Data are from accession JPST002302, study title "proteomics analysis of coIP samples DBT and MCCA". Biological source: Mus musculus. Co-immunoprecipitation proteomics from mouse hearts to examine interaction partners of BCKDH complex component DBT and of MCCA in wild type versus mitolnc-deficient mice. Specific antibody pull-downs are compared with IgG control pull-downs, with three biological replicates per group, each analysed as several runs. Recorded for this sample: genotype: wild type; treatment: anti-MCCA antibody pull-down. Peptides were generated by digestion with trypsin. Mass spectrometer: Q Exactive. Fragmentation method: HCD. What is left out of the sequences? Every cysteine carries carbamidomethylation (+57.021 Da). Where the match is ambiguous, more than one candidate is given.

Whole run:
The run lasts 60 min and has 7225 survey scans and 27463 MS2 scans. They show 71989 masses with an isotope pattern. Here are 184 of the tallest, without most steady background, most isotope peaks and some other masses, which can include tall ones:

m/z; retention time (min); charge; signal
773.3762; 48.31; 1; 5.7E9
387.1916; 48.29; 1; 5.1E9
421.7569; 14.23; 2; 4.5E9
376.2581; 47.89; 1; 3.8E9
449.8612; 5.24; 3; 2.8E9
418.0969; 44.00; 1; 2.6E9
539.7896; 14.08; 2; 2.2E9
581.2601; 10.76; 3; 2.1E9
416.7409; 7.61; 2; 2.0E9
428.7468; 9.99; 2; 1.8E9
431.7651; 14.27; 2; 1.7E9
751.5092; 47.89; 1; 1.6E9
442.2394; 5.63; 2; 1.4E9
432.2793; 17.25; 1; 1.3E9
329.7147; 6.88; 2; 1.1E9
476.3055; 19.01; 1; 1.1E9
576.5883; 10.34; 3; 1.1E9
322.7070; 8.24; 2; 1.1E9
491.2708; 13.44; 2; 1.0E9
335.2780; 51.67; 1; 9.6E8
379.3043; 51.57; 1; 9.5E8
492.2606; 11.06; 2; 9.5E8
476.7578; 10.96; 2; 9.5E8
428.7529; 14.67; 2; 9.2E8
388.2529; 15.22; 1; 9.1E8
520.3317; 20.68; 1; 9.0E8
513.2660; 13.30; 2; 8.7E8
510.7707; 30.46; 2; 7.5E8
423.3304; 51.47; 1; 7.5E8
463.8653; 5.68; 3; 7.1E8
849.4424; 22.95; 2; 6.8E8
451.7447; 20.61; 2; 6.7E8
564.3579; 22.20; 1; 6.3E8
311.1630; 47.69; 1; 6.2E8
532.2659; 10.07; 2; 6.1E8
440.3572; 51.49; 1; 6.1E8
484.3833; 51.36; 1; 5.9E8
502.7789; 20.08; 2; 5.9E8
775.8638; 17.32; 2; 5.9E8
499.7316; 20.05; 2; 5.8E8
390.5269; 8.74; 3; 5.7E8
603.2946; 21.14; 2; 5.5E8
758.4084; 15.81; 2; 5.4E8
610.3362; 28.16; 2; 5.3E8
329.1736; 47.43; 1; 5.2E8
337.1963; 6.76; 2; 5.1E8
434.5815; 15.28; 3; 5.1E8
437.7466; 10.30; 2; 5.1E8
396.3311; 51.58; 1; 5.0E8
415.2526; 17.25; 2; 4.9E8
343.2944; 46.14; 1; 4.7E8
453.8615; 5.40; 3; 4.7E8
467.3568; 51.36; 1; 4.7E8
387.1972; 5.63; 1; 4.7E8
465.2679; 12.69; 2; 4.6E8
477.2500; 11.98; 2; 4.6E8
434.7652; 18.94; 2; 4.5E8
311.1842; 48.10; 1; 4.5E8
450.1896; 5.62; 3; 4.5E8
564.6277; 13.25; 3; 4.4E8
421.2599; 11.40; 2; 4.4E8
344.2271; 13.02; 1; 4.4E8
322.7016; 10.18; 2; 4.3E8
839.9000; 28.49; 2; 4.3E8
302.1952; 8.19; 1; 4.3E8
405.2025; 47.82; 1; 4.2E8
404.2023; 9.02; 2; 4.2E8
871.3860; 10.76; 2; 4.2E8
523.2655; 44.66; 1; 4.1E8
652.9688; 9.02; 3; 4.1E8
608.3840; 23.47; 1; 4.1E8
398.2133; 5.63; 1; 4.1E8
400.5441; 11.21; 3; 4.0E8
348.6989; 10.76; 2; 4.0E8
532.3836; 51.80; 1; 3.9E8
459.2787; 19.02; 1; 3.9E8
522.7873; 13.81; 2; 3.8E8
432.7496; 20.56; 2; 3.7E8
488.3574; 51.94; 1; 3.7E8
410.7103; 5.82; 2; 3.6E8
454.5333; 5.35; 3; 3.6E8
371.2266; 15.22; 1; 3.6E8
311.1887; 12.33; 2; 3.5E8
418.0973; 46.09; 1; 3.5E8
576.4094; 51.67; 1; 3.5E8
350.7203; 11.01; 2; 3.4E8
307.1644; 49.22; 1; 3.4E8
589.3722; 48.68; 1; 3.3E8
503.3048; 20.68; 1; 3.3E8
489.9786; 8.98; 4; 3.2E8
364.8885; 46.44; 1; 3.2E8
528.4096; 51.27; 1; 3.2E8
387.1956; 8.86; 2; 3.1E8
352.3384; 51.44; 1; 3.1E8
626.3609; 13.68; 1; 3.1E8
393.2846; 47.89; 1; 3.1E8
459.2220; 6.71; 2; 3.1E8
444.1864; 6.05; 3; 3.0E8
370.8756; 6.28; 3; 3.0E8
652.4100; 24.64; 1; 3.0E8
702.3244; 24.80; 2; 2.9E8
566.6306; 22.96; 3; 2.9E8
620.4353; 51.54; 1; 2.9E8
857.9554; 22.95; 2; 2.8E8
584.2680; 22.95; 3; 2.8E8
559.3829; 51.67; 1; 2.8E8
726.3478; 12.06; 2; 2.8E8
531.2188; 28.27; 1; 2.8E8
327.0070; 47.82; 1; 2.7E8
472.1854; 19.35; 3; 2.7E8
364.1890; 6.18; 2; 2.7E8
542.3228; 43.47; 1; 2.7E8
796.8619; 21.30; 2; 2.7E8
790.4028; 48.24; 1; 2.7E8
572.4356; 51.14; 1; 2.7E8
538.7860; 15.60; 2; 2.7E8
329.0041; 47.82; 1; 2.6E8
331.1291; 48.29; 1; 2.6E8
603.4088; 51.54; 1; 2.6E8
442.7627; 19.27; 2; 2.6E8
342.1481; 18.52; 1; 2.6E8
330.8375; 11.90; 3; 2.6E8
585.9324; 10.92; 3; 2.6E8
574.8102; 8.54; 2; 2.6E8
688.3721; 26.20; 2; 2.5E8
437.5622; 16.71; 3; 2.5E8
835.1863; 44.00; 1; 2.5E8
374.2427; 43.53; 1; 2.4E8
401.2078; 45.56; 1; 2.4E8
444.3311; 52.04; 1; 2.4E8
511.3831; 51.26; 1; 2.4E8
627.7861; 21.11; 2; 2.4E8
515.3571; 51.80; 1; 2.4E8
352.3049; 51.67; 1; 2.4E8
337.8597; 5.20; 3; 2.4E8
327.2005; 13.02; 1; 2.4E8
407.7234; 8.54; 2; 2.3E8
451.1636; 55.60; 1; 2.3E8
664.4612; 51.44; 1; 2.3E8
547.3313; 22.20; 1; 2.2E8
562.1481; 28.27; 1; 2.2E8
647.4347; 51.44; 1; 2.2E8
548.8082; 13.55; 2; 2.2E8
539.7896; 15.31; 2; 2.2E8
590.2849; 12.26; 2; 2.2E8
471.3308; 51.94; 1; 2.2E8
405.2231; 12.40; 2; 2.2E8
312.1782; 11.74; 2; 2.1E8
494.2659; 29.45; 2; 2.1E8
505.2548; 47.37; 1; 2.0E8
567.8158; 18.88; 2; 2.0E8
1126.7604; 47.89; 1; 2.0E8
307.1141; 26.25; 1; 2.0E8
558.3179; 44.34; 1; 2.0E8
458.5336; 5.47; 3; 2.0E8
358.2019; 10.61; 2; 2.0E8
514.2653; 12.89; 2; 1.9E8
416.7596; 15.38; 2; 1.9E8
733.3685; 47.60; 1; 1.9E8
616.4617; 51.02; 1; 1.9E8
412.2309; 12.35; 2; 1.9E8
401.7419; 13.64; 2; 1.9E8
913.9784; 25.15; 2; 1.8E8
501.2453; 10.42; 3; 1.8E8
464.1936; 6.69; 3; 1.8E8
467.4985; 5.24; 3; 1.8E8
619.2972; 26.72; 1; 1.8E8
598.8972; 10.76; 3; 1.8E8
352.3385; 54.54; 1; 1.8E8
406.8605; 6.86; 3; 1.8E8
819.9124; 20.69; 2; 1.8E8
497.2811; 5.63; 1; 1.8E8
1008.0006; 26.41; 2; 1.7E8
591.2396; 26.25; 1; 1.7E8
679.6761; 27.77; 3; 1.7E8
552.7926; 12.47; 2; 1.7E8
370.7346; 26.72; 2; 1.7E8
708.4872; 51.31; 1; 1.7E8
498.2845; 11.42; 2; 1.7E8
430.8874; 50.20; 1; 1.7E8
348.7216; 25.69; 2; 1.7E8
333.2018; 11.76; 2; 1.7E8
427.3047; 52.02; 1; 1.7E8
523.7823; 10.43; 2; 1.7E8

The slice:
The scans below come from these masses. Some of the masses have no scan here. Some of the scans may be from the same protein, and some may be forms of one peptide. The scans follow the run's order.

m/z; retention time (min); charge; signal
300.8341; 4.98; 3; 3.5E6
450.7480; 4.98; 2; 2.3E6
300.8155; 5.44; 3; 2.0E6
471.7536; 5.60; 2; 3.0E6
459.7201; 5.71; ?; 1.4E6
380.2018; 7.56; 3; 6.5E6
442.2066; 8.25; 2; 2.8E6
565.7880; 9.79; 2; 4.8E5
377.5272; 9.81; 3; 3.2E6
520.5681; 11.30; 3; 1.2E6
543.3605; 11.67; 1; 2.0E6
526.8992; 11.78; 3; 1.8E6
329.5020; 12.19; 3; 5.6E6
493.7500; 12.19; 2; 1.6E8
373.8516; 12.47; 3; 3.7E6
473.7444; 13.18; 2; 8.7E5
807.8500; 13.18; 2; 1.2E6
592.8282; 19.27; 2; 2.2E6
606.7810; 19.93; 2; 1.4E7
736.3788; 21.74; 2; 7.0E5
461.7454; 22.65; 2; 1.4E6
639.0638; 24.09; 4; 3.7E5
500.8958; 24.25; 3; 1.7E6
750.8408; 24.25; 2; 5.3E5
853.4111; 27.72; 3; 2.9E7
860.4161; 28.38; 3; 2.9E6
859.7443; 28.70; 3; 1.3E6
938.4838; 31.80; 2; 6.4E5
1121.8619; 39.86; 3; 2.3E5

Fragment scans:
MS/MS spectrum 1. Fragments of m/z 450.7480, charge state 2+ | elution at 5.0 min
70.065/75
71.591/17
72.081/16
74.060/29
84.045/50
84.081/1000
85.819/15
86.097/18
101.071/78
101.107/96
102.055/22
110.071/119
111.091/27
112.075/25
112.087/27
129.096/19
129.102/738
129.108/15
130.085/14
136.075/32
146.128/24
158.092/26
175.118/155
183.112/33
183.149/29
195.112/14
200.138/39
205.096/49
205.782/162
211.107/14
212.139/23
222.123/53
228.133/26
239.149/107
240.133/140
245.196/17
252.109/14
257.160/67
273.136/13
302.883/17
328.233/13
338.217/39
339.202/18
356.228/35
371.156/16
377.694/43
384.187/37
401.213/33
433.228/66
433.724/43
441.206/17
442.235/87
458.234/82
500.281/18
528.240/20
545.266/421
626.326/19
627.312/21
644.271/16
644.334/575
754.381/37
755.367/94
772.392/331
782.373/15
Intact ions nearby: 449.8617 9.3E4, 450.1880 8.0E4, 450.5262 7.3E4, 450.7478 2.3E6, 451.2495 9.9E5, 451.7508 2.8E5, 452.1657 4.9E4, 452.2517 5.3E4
What each peak is: 70.07 (P immonium), 72.08 (V immonium), 84.05 (E-H2O immonium), 84.08 (K-NH3 immonium), 101.07 (Q immonium), 101.11 (a1), 102.06 (E immonium), 112.09 (R-NH3 immonium), 158.09 (y1-NH3), 175.12 (y1), 200.14 (int QV-CO), 228.13 (int QV), 239.15 (b2-H2O), 240.13 (b2-NH3), 257.16 (b2), 273.14 (y5^2), 328.23 (a3), 338.22 (b3-H2O), 339.20 (b3-NH3), 356.23 (b3), 371.16 (int SGPE), 377.69 (y7-H2O^2), 384.19 (y3-NH3), 401.21 (y3), 441.21 (y4-NH3), 442.24 (parent-NH3^2), 458.23 (y4), 500.28 (b5), 528.24 (y5-NH3), 545.27 (y5), 626.33 (y6-H2O), 627.31 (y6-NH3), 644.33 (y6), 754.38 (y7-H2O), 755.37 (y7-NH3), 772.39 (y7)
Plausible peptides:
1. KQVSGPER (prob. 0.99)
Protein: Alpha-crystallin B chain (Cryab, P23927)

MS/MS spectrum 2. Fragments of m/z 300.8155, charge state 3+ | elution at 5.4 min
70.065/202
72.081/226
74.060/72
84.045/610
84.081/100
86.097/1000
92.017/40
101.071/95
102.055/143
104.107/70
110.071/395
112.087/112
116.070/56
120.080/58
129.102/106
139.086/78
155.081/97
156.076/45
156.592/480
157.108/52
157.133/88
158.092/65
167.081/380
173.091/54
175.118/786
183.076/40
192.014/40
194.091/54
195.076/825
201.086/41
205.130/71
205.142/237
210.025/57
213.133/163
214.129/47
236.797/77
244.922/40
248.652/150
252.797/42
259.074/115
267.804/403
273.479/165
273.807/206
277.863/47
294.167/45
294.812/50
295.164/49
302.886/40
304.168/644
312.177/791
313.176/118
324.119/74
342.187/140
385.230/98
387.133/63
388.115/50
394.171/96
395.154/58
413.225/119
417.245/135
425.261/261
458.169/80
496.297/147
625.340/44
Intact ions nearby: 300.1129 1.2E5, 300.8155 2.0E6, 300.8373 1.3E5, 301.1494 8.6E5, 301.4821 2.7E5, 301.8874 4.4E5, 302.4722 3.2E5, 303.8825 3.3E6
What each peak is: 84.05 (E-H2O immonium), 86.10 (L/I immonium), 101.07 (a1), 102.06 (E immonium), 110.07 (H immonium), 112.09 (R-NH3 immonium), 156.59 (y2^2), 157.11 (y1-H2O), 158.09 (y1-NH3), 173.09 (int EA-CO), 175.12 (y1), 183.08 (int EA-H2O), 201.09 (int EA), 213.13 (y3^2), 248.65 (y4^2), 259.07 (b2-NH3), 294.17 (y2-H2O), 294.81 (parent-H2O^3), 304.17 (y5-H2O^2), 312.18 (y2), 313.18 (y5^2), 387.13 (b3-H2O), 388.12 (b3-NH3), 425.26 (y3), 458.17 (b4-H2O), 496.30 (y4), 625.34 (y5)
Plausible peptides:
1. QM[+15.9949]EALHR (prob. 0.99)
Protein: Small ribosomal subunit protein uS2m (Mrps2, Q924T2)

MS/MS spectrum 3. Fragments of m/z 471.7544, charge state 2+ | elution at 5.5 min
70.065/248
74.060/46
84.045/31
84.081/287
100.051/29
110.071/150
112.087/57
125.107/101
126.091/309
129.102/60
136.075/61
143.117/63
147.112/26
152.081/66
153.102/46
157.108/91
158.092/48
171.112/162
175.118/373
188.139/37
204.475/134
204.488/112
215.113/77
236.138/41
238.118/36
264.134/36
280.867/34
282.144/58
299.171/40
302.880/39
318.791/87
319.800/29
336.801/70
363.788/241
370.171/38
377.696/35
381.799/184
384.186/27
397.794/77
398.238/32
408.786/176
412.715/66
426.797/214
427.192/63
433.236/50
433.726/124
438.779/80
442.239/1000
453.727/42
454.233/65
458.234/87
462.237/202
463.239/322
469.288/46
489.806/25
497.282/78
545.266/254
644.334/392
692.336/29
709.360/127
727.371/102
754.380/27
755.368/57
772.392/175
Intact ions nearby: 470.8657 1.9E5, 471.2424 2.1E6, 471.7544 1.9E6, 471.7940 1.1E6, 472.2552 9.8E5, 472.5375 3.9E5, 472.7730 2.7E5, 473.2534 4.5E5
Compared with scan 1, this peptide measures about 42.01 Da heavier. Recurring here: that scan's y1, y4, y5, y6 and y7. Shifted by that mass: that scan's b2 to 299.17, b3 to 398.24.
What each peak is: 70.07 (P immonium), 84.05 (E-H2O immonium), 84.08 (K-NH3 immonium), 112.09 (R-NH3 immonium), 143.12 (a1), 157.11 (y1-H2O), 158.09 (y1-NH3), 171.11 (b1), 175.12 (y1), 264.13 (y5-H2O^2), 282.14 (b2-NH3), 299.17 (b2), 377.70 (y7-H2O^2), 384.19 (y3-NH3), 398.24 (b3), 458.23 (y4), 463.24 (parent-NH3^2), 545.27 (y5), 644.33 (y6), 754.38 (y7-H2O), 755.37 (y7-NH3), 772.39 (y7)
Plausible peptides:
1. [+42.0106]-KQVSGPER (prob. 0.90)
Protein: Alpha-crystallin B chain (Cryab, P23927)

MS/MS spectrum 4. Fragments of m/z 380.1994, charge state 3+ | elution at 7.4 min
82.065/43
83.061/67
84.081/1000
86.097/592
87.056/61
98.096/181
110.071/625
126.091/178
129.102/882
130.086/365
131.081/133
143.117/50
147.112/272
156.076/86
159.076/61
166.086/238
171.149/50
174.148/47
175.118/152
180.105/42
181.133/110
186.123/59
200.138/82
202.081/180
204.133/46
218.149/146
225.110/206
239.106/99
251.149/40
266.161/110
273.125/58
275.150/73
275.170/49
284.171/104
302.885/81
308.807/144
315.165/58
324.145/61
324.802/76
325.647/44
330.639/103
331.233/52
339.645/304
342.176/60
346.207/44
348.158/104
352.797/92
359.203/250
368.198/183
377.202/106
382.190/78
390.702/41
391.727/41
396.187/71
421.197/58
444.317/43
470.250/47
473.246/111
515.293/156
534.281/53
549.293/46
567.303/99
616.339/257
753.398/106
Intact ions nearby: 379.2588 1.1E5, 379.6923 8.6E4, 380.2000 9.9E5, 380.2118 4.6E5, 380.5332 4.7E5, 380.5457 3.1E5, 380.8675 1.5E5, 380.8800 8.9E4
What each peak is: 84.08 (K-NH3 immonium), 98.10 (a1), 110.07 (H immonium), 126.09 (b1), 129.10 (y1-H2O), 130.09 (y1-NH3), 147.11 (y1), 266.16 (y2-H2O), 273.13 (b2), 284.17 (y2), 368.20 (y6-NH3^2), 421.20 (int PWH), 470.25 (y3), 549.29 (y4-H2O), 567.30 (y4)
Plausible peptides:
1. [+26.0157]-VM[+15.9949]GGGKPWHK (prob. 0.90)
2. ASNLHTGVPSR (prob. 0.05)
Protein: Cysteine and glycine-rich protein 3 (Csrp3, P50462)

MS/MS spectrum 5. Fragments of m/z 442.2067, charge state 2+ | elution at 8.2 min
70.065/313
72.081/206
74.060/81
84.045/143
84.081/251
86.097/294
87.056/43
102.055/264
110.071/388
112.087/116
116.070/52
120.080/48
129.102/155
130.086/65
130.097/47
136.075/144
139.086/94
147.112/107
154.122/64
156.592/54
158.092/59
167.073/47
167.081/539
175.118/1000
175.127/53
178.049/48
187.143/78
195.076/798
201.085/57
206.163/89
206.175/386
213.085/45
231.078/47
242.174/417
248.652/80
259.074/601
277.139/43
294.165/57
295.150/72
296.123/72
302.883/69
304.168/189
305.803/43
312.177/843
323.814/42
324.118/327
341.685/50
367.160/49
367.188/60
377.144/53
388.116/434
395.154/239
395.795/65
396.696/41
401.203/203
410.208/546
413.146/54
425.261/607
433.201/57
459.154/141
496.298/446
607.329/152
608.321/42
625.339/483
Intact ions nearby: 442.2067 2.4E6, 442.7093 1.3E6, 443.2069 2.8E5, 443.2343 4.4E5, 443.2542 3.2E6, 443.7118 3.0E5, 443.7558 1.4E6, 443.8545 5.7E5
Against scan 2, the neutral mass is about 17.03 Da lighter. Shared peaks include scan 2's y1, y2, y3, y4, y4^2 and y5.
What each peak is: 84.05 (a1), 86.10 (L/I immonium), 102.06 (E immonium), 110.07 (H immonium), 112.09 (R-NH3 immonium), 158.09 (y1-NH3), 175.12 (y1), 195.08 (b2-CH4SO), 201.09 (int EA), 231.08 (a2), 248.65 (y4^2), 259.07 (b2), 294.17 (y2-H2O), 295.15 (y2-NH3), 304.17 (y5-H2O^2), 312.18 (y2), 324.12 (b3-CH4SO), 388.12 (b3), 395.15 (b4-CH4SO), 410.21 (parent-CH4SO^2), 425.26 (y3), 433.20 (parent-H2O^2), 459.15 (b4), 496.30 (y4), 607.33 (y5-H2O), 625.34 (y5)
Plausible peptides:
1. [-17.0265]-QM[+15.9949]EALHR (prob. 0.99)
Protein: Small ribosomal subunit protein uS2m (Mrps2, Q924T2)

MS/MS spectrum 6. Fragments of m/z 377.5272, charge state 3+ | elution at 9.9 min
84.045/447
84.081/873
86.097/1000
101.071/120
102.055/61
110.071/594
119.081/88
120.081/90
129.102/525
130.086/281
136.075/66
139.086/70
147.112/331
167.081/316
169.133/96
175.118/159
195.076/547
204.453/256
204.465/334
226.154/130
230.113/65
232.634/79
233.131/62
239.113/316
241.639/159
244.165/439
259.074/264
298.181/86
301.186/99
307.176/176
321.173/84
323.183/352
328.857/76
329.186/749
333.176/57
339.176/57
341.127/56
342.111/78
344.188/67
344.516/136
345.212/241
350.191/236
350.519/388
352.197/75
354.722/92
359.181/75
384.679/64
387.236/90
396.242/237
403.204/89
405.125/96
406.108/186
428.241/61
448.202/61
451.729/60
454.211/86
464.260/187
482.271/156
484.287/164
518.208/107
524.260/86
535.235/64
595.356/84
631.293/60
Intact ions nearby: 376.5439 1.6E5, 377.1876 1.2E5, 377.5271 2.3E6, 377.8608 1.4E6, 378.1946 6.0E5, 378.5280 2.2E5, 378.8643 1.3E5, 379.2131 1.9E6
What each peak is: 84.05 (Q-NH3 immonium), 84.08 (K-NH3 immonium), 86.10 (L/I immonium), 101.07 (a1), 110.07 (H immonium), 129.10 (y1-H2O), 130.09 (y1-NH3), 147.11 (y1), 226.15 (y2-H2O), 232.63 (y4-H2O^2), 241.64 (y4^2), 244.17 (y2), 259.07 (b2-NH3), 298.18 (y5^2), 345.21 (y3), 352.20 (int IHT), 354.72 (y6^2), 384.68 (b6-H2O^2), 396.24 (y7-CH4SO^2), 405.13 (b3-H2O), 406.11 (b3-NH3), 428.24 (y7^2), 464.26 (y4-H2O), 482.27 (y4), 518.21 (b4-H2O), 595.36 (y5), 631.29 (b5-H2O)
Plausible peptides:
1. QM[+15.9949]M[+15.9949]LIHTPK (prob. 0.99)
Protein: ATP synthase F(0) complex subunit a (Mtatp6, P00848)

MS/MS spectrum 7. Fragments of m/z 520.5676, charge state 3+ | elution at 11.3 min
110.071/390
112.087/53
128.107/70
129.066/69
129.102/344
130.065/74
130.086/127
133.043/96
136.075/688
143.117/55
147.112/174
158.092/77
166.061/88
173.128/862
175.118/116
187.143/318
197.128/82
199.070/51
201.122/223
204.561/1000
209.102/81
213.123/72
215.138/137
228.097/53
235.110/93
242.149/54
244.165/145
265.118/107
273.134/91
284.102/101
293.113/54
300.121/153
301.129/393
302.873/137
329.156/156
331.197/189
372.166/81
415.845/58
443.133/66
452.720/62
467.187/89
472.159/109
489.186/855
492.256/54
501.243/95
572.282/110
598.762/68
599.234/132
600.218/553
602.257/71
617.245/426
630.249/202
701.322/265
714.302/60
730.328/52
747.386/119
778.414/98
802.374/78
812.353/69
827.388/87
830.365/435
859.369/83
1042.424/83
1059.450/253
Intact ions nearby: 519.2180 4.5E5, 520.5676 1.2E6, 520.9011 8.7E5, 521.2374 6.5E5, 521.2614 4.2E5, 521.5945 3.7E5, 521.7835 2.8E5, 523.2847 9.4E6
What each peak is: 110.07 (H immonium), 112.09 (R-NH3 immonium), 133.04 (C(cam) immonium), 136.08 (Y immonium), 158.09 (y1-NH3), 173.13 (a2), 175.12 (y1), 201.12 (b2), 209.10 (int HA), 242.15 (int IQ), 273.13 (int YH-CO), 301.13 (int YH), 329.16 (y3), 372.17 (int YHA), 443.13 (int QCN[-17.0265]G), 467.19 (int HAEE), 472.16 (y4-NH3), 489.19 (y4), 501.24 (b4), 572.28 (b5), 598.76 (y10^2), 600.22 (y5-NH3), 617.25 (y5), 701.32 (b6), 730.33 (y6), 802.37 (a7), 812.35 (b7-H2O), 830.37 (b7), 859.37 (y7), 1042.42 (y9-NH3), 1059.45 (y9)
Plausible peptides:
1. TVYHAEEIQCN[-17.0265]GR (prob. 0.75)
Protein: Cysteine and glycine-rich protein 3 (Csrp3, P50462), if the peptide is right

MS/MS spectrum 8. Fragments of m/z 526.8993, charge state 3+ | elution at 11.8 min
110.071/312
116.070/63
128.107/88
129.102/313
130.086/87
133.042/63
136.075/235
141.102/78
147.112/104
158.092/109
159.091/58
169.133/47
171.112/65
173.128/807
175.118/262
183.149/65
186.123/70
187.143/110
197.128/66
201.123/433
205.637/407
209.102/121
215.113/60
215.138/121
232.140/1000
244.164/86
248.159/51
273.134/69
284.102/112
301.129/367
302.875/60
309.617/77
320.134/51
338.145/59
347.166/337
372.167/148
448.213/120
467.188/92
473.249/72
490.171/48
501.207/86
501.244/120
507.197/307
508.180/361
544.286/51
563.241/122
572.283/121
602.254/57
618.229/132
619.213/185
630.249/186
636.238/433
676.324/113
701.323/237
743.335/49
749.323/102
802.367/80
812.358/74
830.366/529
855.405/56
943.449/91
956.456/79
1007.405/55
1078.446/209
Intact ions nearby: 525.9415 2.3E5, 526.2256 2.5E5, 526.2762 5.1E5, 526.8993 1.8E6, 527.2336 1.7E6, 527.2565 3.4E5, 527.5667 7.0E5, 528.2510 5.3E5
What each peak is: 110.07 (H immonium), 133.04 (C(cam) immonium), 136.08 (Y immonium), 158.09 (y1-NH3), 173.13 (a2), 175.12 (y1), 201.12 (b2), 209.10 (int HA), 215.11 (y2-NH3), 232.14 (y2), 273.13 (int YH-CO), 301.13 (int YH), 320.13 (int HAE-H2O), 338.15 (int HAE), 347.17 (y3), 372.17 (int YHA), 467.19 (int HAEE), 473.25 (a4), 490.17 (y4-NH3), 501.21 (int YHAE), 501.24 (b4), 507.20 (y4), 544.29 (a5), 572.28 (b5), 619.21 (y5-NH3), 636.24 (y5), 701.32 (b6), 749.32 (y6), 802.37 (a7), 812.36 (b7-H2O), 830.37 (b7), 943.45 (b8), 1007.41 (y8), 1078.45 (y9)
Plausible peptides:
1. TVYHAEEIQ[+0.9840]CN[+0.9840]GR (prob. 0.99)
Protein: Cysteine and glycine-rich protein 3 (Csrp3, P50462)

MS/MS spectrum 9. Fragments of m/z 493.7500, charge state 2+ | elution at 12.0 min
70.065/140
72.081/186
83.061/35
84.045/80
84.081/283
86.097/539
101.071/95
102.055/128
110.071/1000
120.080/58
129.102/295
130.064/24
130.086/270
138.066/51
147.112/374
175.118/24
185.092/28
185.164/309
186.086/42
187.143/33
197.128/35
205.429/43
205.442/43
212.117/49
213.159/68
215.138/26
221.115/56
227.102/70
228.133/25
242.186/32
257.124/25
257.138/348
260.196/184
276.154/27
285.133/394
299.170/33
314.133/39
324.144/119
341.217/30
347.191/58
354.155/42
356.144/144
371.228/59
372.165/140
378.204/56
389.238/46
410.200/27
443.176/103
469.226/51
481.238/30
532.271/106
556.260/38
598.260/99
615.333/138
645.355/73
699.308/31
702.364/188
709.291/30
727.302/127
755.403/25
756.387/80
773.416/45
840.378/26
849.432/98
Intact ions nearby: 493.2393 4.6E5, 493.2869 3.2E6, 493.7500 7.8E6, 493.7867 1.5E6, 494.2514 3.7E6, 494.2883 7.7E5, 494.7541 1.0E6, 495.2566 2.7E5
What each peak is: 70.07 (P immonium), 84.05 (E-H2O immonium), 84.08 (K-NH3 immonium), 86.10 (L/I immonium), 102.06 (E immonium), 110.07 (H immonium), 120.08 (F immonium), 129.10 (y1-H2O), 130.09 (y1-NH3), 147.11 (y1), 185.09 (int SP), 227.10 (int PE), 242.19 (y2-H2O), 257.14 (a2), 260.20 (y2), 285.13 (b2), 314.13 (int SPE), 354.16 (b3-H2O), 356.14 (int PEE), 371.23 (y3-H2O), 372.17 (b3), 389.24 (y3), 443.18 (int SPEE), 469.23 (int PEEL), 598.26 (b5), 615.33 (y5), 699.31 (a6), 702.36 (y6), 709.29 (b6-H2O), 727.30 (b6), 840.38 (b7), 849.43 (y7)
Plausible peptides:
1. HFSPEELK (prob. 0.99)
Protein: Alpha-crystallin B chain (Cryab, P23927)

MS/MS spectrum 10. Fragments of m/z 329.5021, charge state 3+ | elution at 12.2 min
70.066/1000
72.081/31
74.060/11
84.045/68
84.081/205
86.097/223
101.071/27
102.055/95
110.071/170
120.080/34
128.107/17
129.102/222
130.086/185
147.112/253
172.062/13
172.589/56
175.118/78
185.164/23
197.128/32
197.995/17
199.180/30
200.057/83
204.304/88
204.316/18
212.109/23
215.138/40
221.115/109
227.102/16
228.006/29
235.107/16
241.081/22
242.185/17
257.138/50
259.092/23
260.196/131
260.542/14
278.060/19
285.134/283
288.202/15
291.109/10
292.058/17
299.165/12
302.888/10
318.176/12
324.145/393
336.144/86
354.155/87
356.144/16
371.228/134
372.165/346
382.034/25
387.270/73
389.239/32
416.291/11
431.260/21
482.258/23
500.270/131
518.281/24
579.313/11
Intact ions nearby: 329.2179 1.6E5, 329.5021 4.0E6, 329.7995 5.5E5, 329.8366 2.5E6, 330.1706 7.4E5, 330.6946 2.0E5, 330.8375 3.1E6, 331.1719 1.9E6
The same neutral mass as scan 9, at another charge and at about the same time. Recurring here: that scan's b2, b3, y1, y2 and y3.
What each peak is: 70.07 (P immonium), 74.06 (y1^2), 84.05 (E-H2O immonium), 84.08 (K-NH3 immonium), 86.10 (L/I immonium), 102.06 (E immonium), 110.07 (H immonium), 120.08 (F immonium), 129.10 (y1-H2O), 130.09 (y1-NH3), 147.11 (y1), 227.10 (int PE), 235.11 (int FS), 241.08 (int EE-H2O), 242.19 (y2-H2O), 257.14 (a2), 259.09 (int EE), 260.20 (y2), 285.13 (b2), 299.17 (y5-H2O^2), 354.16 (b3-H2O), 356.14 (int PEE), 371.23 (y3-H2O), 372.17 (b3), 389.24 (y3), 500.27 (y4-H2O), 518.28 (y4)
Plausible peptides:
1. HFSPEELK (prob. 0.99)
Protein: Alpha-crystallin B chain (Cryab, P23927)

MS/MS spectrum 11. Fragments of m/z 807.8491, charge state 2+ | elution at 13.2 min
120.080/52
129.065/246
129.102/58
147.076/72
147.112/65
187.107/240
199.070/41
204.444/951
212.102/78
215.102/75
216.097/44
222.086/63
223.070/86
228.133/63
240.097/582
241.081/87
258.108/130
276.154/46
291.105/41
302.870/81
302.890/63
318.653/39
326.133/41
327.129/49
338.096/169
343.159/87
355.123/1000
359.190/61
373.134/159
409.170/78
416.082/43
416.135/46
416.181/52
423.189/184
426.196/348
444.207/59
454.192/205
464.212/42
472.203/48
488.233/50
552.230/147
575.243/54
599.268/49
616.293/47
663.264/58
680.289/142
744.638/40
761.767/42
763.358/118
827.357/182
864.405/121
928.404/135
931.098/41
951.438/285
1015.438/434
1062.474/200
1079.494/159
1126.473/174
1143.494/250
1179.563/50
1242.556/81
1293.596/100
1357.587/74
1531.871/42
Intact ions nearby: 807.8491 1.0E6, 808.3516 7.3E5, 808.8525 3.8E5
What each peak is: 120.08 (F immonium), 129.10 (y1-H2O), 147.11 (y1), 187.11 (int DV-CO), 215.10 (int DV), 216.10 (int QS), 228.13 (int VQ), 240.10 (b2-H2O), 241.08 (b2-NH3), 258.11 (b2), 276.15 (y2), 343.16 (int QDV), 355.12 (b3-H2O), 359.19 (y3-CH4SO), 373.13 (b3), 423.19 (y3), 444.21 (a4), 454.19 (b4-H2O), 464.21 (int QSTF), 472.20 (b4), 488.23 (y4-CH4SO), 552.23 (y4), 616.29 (y5-CH4SO), 663.26 (y5-NH3), 680.29 (y5), 763.36 (y6-CH4SO), 827.36 (y6), 864.41 (y7-CH4SO), 928.40 (y7), 951.44 (y8-CH4SO), 1015.44 (y8), 1079.49 (y9-CH4SO), 1126.47 (y9-NH3), 1143.49 (y9), 1242.56 (y10), 1293.60 (y11-CH4SO), 1357.59 (y11)
Plausible peptides:
1. EQDVQSTFQEM[+15.9949]EK (prob. 0.99)
Protein: 3-oxoacyl-[acyl-carrier-protein] reductase (Cbr4, Q91VT4)

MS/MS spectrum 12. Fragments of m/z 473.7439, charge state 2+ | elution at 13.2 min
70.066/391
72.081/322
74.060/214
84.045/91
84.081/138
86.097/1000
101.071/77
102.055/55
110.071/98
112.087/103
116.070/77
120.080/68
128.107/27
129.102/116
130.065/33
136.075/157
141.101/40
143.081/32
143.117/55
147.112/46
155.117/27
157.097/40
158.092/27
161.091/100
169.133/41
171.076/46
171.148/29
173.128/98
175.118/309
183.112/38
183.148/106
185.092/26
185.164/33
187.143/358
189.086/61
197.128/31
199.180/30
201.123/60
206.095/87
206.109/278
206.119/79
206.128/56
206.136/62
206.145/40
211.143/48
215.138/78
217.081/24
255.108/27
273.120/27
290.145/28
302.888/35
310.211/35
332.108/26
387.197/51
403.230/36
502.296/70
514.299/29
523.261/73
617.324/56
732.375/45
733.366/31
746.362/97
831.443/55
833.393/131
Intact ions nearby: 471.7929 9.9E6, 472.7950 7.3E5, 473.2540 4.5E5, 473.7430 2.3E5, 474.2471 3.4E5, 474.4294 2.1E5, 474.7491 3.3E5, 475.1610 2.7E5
What each peak is: 72.08 (V immonium), 84.05 (E-H2O immonium), 86.10 (L/I immonium), 102.06 (E immonium), 112.09 (R-NH3 immonium), 158.09 (y1-NH3), 173.13 (a2), 175.12 (y1), 183.11 (b2-H2O), 201.12 (b2), 273.12 (y2-NH3), 290.15 (y2), 332.11 (int SEN[+0.9840]), 403.23 (y3), 502.30 (y4), 617.32 (y5), 746.36 (y6), 833.39 (y7)
Plausible peptides:
1. LSEN[+0.9840]VIDR (prob. 0.99)
Protein: MICOS complex subunit Mic19 (Chchd3, Q9CRB9)

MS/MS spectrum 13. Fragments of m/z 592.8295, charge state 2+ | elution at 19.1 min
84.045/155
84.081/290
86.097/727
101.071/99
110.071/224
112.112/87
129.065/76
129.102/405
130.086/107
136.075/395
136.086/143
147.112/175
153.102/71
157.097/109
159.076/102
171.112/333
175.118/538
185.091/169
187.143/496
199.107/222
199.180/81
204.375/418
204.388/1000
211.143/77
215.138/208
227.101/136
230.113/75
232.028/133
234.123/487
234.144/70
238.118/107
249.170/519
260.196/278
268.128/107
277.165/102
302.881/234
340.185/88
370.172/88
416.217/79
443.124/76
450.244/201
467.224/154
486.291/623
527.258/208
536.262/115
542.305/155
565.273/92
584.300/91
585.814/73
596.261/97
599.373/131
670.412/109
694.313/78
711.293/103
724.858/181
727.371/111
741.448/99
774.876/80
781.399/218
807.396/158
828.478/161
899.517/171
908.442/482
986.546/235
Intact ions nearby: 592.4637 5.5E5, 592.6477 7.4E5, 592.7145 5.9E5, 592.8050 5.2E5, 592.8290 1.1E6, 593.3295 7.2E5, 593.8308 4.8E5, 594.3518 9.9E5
What each peak is: 84.05 (E-H2O immonium), 84.08 (K-NH3 immonium), 86.10 (L/I immonium), 129.10 (y1-H2O), 130.09 (y1-NH3), 147.11 (y1), 171.11 (a2), 199.11 (b2), 230.11 (int ASA), 260.20 (y2), 268.13 (b3-H2O), 340.19 (int LPE), 486.29 (y4), 542.31 (y11^2), 599.37 (y5), 670.41 (y6), 741.45 (y7), 828.48 (y8), 899.52 (y9), 986.55 (y10)
Plausible peptides:
1. TPSASAALPELK (prob. 0.99)
Protein: Nicotinamide/nicotinic acid mononucleotide adenylyltransferase 3 (Nmnat3, Q99JR6)

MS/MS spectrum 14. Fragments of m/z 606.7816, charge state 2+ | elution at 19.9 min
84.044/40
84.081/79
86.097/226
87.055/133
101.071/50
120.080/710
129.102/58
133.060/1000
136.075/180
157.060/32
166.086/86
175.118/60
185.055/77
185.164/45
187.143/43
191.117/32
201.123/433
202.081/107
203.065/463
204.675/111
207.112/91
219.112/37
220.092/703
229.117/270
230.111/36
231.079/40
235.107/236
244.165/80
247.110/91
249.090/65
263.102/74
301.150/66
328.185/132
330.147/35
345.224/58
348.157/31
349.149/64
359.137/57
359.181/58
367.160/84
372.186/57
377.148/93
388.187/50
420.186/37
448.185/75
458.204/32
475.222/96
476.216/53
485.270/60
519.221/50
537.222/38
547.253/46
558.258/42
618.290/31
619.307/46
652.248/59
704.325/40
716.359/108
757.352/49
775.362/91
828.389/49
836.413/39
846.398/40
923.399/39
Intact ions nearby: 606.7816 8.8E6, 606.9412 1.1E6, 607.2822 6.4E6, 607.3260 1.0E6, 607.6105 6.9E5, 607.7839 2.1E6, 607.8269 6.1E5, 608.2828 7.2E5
What each peak is: 84.04 (Q-NH3 immonium), 86.10 (L/I immonium), 87.06 (N immonium), 101.07 (Q immonium), 120.08 (F immonium), 133.06 (y1), 191.12 (int AF-CO), 201.12 (a2), 202.08 (y2-H2O), 203.07 (y2-NH3), 207.11 (int FS-CO), 219.11 (int AF), 220.09 (y2), 229.12 (b2), 230.11 (int TQ), 231.08 (int M[+15.9949]T-H2O), 235.11 (int FS), 247.11 (int VM[+15.9949]), 249.09 (int M[+15.9949]T), 301.15 (int TQA), 328.19 (b3), 330.15 (int VM[+15.9949]T-H2O), 348.16 (int VM[+15.9949]T), 349.15 (y3-H2O), 359.14 (int M[+15.9949]TQ-H2O), 367.16 (y3), 372.19 (int TQAA), 377.15 (int M[+15.9949]TQ), 420.19 (y4-H2O), 448.19 (int M[+15.9949]TQA), 475.22 (b4), 476.22 (int VM[+15.9949]TQ), 558.26 (b5-H2O), 704.33 (b6), 757.35 (b7-H2O), 775.36 (b7), 828.39 (b8-H2O), 846.40 (b8)
Plausible peptides:
1. DIVM[+15.9949]TQAAFSN (prob. 0.99)
Protein: Ig kappa chain V-II region 2S1.3 (P01629)

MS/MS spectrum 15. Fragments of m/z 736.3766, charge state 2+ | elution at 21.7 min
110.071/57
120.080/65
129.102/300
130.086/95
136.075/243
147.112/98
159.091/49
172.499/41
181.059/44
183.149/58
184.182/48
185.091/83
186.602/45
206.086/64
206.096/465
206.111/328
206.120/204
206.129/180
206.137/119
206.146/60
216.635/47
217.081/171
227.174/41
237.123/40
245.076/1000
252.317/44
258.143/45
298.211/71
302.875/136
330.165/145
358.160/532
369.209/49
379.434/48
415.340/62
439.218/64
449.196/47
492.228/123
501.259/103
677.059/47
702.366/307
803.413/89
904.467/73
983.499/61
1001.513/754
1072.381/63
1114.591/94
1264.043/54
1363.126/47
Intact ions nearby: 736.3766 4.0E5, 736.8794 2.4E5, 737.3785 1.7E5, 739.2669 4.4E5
What each peak is: 129.10 (y1-H2O), 130.09 (y1-NH3), 147.11 (y1), 217.08 (a2), 227.17 (int IL), 245.08 (b2), 258.14 (y2-H2O), 330.17 (a3), 358.16 (b3), 492.23 (y4), 501.26 (y9^2), 702.37 (y6), 803.41 (y7), 904.47 (y8), 983.50 (y9-H2O), 1001.51 (y9), 1114.59 (y10)
Plausible peptides:
1. DEILPTTPISEQ[+0.9840]K (prob. 0.95)
Protein: Small ribosomal subunit protein uS3 (Rps3, P62908)

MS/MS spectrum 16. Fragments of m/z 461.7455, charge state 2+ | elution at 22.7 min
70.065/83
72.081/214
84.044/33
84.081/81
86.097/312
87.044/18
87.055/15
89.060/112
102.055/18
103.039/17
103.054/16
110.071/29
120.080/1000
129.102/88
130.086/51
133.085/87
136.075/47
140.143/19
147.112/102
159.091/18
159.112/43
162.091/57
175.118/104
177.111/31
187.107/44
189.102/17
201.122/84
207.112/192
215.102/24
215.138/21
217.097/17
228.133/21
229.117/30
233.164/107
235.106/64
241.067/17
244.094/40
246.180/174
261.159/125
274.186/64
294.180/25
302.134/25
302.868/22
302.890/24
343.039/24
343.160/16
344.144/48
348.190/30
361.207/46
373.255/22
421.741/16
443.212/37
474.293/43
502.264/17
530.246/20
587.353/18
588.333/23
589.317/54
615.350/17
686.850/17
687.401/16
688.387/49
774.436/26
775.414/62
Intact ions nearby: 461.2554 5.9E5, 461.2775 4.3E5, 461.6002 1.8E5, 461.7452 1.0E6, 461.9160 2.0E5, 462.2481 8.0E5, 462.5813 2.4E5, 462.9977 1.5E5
What each peak is: 72.08 (V immonium), 84.08 (K-NH3 immonium), 86.10 (L/I immonium), 120.08 (F immonium), 129.10 (y1-H2O), 130.09 (y1-NH3), 147.11 (y1), 159.11 (int SV-CO), 187.11 (int SV), 201.12 (int N[+0.9840]L-CO), 207.11 (a2), 215.10 (int VN[+0.9840]), 217.10 (b2-H2O), 229.12 (int N[+0.9840]L), 235.11 (b2), 246.18 (y2), 302.13 (int SVN[+0.9840]), 344.14 (int N[+0.9840]LD), 361.21 (y3), 443.21 (int VN[+0.9840]LD), 474.29 (y4), 589.32 (y5), 688.39 (y6), 775.41 (y7)
Plausible peptides:
1. FSVN[+0.9840]LDVK (prob. 0.98)
Protein: Alpha-crystallin B chain (Cryab, P23927)

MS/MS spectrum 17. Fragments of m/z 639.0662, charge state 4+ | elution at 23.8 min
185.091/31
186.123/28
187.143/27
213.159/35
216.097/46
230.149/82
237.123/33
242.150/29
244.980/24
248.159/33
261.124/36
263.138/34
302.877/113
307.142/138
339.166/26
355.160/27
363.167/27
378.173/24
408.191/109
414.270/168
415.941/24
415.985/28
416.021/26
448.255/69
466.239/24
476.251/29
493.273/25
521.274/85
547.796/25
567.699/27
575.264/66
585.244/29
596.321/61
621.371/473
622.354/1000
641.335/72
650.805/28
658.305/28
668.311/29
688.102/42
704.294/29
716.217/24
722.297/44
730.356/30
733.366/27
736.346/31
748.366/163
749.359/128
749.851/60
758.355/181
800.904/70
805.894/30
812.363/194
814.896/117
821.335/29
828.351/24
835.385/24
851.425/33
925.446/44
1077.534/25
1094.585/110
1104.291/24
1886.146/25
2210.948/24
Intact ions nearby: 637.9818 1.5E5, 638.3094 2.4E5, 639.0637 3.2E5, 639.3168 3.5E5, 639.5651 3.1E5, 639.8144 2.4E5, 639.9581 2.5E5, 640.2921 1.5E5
What each peak is: 230.15 (b2), 307.14 (y2), 378.17 (y6^2), 408.19 (y3), 466.24 (int SQLH), 521.27 (y4), 575.26 (b5), 650.81 (b11^2), 658.31 (b6-CH4SO), 668.31 (y5), 704.29 (b6-H2O), 722.30 (b6), 748.37 (y7-CH4SO), 749.36 (b13-H2O^2), 749.85 (b13-NH3^2), 758.36 (b13^2), 805.89 (b14-H2O^2), 812.36 (y7), 814.90 (b14^2), 835.39 (b7), 851.43 (y15-NH3^2), 925.45 (y8)
Plausible peptides:
1. TKTEDM[+15.9949]ISQLHTNLLGSM[+15.9949]LTCK (prob. 0.99)
Protein: 3-oxoacyl-[acyl-carrier-protein] reductase (Cbr4, Q91VT4)

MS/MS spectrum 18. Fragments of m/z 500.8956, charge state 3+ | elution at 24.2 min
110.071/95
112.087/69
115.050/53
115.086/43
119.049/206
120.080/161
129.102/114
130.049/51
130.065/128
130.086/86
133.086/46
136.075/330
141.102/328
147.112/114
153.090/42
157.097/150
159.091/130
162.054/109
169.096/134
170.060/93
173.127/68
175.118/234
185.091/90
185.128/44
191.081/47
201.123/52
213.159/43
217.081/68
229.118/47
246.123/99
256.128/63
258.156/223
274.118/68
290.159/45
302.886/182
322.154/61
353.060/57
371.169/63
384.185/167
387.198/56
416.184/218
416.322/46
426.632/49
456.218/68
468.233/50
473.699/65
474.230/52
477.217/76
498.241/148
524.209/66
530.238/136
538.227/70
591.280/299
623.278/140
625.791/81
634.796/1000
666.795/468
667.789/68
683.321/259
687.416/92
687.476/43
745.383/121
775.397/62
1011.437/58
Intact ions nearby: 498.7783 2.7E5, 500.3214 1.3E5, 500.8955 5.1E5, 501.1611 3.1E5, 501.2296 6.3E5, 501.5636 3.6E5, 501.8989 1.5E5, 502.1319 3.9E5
What each peak is: 112.09 (R-NH3 immonium), 141.10 (a2), 159.09 (W immonium), 169.10 (b2), 175.12 (y1), 256.13 (b3), 258.16 (y2-CH4SO), 322.15 (y2), 371.17 (int PSW), 384.19 (y7-CH4SO^2), 387.20 (int SWI), 416.18 (y7^2), 473.70 (y8^2), 477.22 (y12^3), 498.24 (y9-CH4SO^2), 530.24 (y9^2), 591.28 (y10-CH4SO^2), 623.28 (y10^2), 634.80 (y11-CH4SO^2), 666.80 (y11^2)
Plausible peptides:
1. APSWIDTGLSEM[+15.9949]R plus a sodium ion in place of a proton (+21.982 Da), site not determined (prob. 0.90)
Protein: Alpha-crystallin B chain (Cryab, P23927)

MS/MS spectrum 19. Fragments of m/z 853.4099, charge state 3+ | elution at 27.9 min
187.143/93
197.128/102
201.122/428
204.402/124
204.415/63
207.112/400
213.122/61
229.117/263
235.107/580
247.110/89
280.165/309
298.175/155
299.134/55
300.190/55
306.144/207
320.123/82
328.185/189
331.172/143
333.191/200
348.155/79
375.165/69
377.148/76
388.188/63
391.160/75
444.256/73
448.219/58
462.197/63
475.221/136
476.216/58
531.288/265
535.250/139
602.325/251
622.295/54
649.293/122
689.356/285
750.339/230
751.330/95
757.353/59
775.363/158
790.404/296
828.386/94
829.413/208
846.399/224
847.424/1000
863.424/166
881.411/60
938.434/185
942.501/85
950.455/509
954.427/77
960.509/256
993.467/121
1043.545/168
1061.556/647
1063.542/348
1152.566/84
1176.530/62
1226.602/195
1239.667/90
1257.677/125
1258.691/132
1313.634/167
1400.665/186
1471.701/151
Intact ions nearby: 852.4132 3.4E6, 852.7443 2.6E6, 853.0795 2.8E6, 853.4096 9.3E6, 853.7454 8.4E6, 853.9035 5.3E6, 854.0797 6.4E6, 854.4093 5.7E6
What each peak is: 201.12 (a2), 229.12 (b2), 300.19 (a3), 328.19 (b3), 475.22 (b4), 757.35 (b7-H2O), 775.36 (b7), 828.39 (b8-H2O), 846.40 (b8), 993.47 (b9), 1176.53 (b11)
Plausible peptides:
1. DIVM[+15.9949]TQAAFS[-18.0106]NPVTLGTSASFSCR (prob. 0.10)
2. DIVM[+15.9949]TQAAFSNPVT[-18.0106]LGTSASFSCR (prob. 0.05)
3. DIVM[+15.9949]TQAAFSNPVTLGTS[-18.0106]ASFSCR (prob. 0.05)
4. DIVM[+15.9949]TQAAFSNPVTLGTSASFS[-18.0106]CR (prob. 0.05)
Protein: Ig kappa chain V-II region 2S1.3 (P01629), if the peptide is right

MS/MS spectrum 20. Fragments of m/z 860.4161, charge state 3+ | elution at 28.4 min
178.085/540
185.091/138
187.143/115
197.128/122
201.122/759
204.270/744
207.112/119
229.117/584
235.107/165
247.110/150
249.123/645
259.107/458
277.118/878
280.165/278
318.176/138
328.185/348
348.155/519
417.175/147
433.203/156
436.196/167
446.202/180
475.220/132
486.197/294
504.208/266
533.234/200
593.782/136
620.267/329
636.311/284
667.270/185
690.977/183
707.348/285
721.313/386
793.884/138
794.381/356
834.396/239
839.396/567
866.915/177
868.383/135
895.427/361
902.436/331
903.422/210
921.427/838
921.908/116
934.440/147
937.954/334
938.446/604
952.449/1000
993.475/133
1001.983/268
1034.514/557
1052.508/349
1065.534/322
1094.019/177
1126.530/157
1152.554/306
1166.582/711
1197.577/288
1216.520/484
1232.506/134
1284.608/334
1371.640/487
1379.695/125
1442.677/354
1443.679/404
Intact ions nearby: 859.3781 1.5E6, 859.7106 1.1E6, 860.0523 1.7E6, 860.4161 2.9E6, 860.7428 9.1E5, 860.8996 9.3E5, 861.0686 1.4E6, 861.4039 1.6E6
What each peak is: no ion series assigned
Plausible peptides: no confident match

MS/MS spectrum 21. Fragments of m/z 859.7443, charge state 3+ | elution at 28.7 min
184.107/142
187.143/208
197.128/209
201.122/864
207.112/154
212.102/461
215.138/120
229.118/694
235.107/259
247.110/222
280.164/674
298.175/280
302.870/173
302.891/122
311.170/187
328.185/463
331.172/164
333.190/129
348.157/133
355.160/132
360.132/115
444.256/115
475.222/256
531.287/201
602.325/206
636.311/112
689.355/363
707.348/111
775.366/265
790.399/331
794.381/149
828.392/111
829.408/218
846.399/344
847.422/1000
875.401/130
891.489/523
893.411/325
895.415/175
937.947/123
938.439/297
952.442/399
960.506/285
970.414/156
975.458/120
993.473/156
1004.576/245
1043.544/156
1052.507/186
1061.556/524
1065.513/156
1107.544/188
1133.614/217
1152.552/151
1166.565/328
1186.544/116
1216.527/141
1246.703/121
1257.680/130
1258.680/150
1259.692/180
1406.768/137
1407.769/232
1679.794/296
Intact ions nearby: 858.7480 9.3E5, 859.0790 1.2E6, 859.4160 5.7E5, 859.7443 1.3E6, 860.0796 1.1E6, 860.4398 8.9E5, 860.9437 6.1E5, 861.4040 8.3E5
What each peak is: 201.12 (a2), 229.12 (b2), 280.16 (int PVT-H2O), 298.18 (int PVT), 311.17 (int NPV), 328.19 (b3), 348.16 (int VM[+15.9949]T), 355.16 (y6-H2O^2), 475.22 (b4), 775.37 (b7), 828.39 (b8-H2O), 846.40 (b8), 975.46 (b9-H2O), 993.47 (b9), 1186.54 (y11)
Plausible peptides:
1. DIVM[+15.9949]TQAAFSNPVTLGTSASFSCR picked at isotope +1 (prob. 0.80)
Protein: Ig kappa chain V-II region 2S1.3 (P01629), if the peptide is right

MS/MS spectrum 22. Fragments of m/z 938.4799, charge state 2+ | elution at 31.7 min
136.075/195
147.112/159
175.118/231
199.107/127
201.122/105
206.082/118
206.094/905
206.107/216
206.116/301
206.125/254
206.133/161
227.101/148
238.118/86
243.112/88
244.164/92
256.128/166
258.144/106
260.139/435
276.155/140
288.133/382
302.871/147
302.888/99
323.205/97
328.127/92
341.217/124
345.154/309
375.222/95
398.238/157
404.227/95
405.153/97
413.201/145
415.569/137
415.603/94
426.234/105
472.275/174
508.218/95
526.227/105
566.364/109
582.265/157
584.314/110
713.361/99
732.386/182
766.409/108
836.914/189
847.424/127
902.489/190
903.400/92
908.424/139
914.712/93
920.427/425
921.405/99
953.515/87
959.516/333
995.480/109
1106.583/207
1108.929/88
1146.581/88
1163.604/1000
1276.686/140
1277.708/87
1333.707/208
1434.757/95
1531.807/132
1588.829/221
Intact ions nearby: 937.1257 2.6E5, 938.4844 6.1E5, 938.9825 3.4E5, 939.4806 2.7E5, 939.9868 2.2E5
What each peak is: 147.11 (y1), 199.11 (int PT), 238.12 (int GPT-H2O), 256.13 (int GPT), 258.14 (y2-H2O), 260.14 (a2), 276.16 (y2), 288.13 (b2), 328.13 (b3-NH3), 345.15 (b3), 375.22 (y3), 426.23 (int PTGIG), 526.23 (b5-NH3), 582.27 (b6-H2O), 713.36 (b7), 732.39 (y6), 766.41 (y15^2), 902.49 (y8), 959.52 (y9), 1106.58 (y10), 1146.58 (y11-NH3), 1163.60 (y11), 1276.69 (y12), 1333.71 (y13), 1434.76 (y14), 1531.81 (y15), 1588.83 (y16)
Plausible peptides:
1. [+26.0157]-NFGPTGIGFGGLTQQVEK (prob. 0.70)
Protein: Cysteine and glycine-rich protein 3 (Csrp3, P50462), if the peptide is right

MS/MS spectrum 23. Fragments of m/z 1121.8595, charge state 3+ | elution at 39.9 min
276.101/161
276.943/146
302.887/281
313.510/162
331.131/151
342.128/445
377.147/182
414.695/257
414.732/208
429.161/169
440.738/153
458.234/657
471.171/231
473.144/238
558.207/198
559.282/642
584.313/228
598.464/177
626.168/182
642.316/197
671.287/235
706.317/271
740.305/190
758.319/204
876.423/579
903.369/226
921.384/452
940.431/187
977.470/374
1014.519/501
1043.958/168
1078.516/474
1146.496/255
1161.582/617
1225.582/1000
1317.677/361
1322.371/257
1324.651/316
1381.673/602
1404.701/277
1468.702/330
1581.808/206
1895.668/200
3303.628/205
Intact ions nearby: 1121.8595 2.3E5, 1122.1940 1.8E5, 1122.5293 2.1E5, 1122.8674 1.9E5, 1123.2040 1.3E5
What each peak is: 276.10 (int AGM[+15.9949]), 342.13 (int PED), 377.15 (int TAGM[+15.9949]), 429.16 (b4), 458.23 (y4), 471.17 (int PEDE), 558.21 (b5), 559.28 (y5), 642.32 (y6-CH4SO), 671.29 (b6), 706.32 (y6), 740.31 (b7-H2O), 758.32 (b7), 876.42 (y8), 903.37 (b8-H2O), 921.38 (b8), 977.47 (y9), 1014.52 (y10-CH4SO), 1078.52 (y10), 1146.50 (b10), 1161.58 (y11-CH4SO), 1225.58 (y11), 1317.68 (y13-CH4SO), 1324.65 (y12), 1381.67 (y13), 1404.70 (y14-CH4SO), 1468.70 (y14)
Plausible peptides:
1. SPEDELSYPQLFTAGM[+15.9949]LSGVFTTGIM[+15.9949]TPGER (prob. 0.99)
Protein: Mitochondrial carnitine/acylcarnitine carrier protein (Slc25a20, Q9Z2Z6)

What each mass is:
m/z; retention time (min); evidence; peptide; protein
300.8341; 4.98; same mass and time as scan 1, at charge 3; KQVSGPER; Cryab
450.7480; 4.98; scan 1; KQVSGPER; Cryab
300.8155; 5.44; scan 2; QM[+15.9949]EALHR; Mrps2
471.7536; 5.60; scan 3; [+42.0106]-KQVSGPER; Cryab
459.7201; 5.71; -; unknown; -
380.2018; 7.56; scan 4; [+26.0157]-VM[+15.9949]GGGKPWHK; Csrp3
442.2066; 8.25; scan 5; [-17.0265]-QM[+15.9949]EALHR; Mrps2
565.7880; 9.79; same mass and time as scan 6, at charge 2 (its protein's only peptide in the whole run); QM[+15.9949]M[+15.9949]LIHTPK; Mtatp6 (rests on one peptide)
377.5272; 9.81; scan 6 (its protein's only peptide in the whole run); QM[+15.9949]M[+15.9949]LIHTPK; Mtatp6 (rests on one peptide)
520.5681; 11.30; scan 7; TVYHAEEIQCN[-17.0265]GR (uncertain); Csrp3, if the peptide is right
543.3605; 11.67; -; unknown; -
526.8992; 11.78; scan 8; TVYHAEEIQ[+0.9840]CN[+0.9840]GR; Csrp3
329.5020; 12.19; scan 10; HFSPEELK; Cryab
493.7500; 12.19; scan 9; HFSPEELK; Cryab
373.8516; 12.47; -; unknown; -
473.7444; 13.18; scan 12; LSEN[+0.9840]VIDR; Chchd3
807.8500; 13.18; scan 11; EQDVQSTFQEM[+15.9949]EK; Cbr4
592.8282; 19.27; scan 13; TPSASAALPELK; Nmnat3
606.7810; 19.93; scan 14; DIVM[+15.9949]TQAAFSN; Ig kappa chain V-II region 2S1.3 (P01629)
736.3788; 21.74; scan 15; DEILPTTPISEQ[+0.9840]K; Rps3
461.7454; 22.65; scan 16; FSVN[+0.9840]LDVK; Cryab
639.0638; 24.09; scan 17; TKTEDM[+15.9949]ISQLHTNLLGSM[+15.9949]LTCK; Cbr4
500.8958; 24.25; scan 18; APSWIDTGLSEM[+15.9949]R with a sodium ion in place of a proton (+21.982 Da) (unlocalised); Cryab
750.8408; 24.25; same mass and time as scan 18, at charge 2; APSWIDTGLSEM[+15.9949]R and a sodium ion in place of a proton (+21.982 Da), position not fixed by the fragments; Cryab
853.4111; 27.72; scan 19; DIVM[+15.9949]TQAAFS[-18.0106]NPVTLGTSASFSCR (only a guess); Ig kappa chain V-II region 2S1.3 (P01629), if the peptide is right
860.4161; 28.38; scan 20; unknown; -
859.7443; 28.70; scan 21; DIVM[+15.9949]TQAAFSNPVTLGTSASFSCR picked at isotope +1 (uncertain); Ig kappa chain V-II region 2S1.3 (P01629), if the peptide is right
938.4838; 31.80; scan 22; [+26.0157]-NFGPTGIGFGGLTQQVEK (uncertain); Csrp3, if the peptide is right
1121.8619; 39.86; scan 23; SPEDELSYPQLFTAGM[+15.9949]LSGVFTTGIM[+15.9949]TPGER; Slc25a20

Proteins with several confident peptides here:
- Scans 1, 3, 9, 10, 16 and 18: 4 peptides of Alpha-crystallin B chain (Cryab, P23927). These scans cover residues 57-69, 75-90 and 150-157 of its 175 residues.
- Scans 4 and 8: 2 peptides of Cysteine and glycine-rich protein 3 (Csrp3, P50462). These scans cover residues 16-28 and 133-142 of its 194 residues. Scans 7 and 22 may belong here too.
- Scans 11 and 17: 2 peptides of 3-oxoacyl-[acyl-carrier-protein] reductase (Cbr4, Q91VT4). These scans cover residues 60-72 and 95-116 of its 236 residues.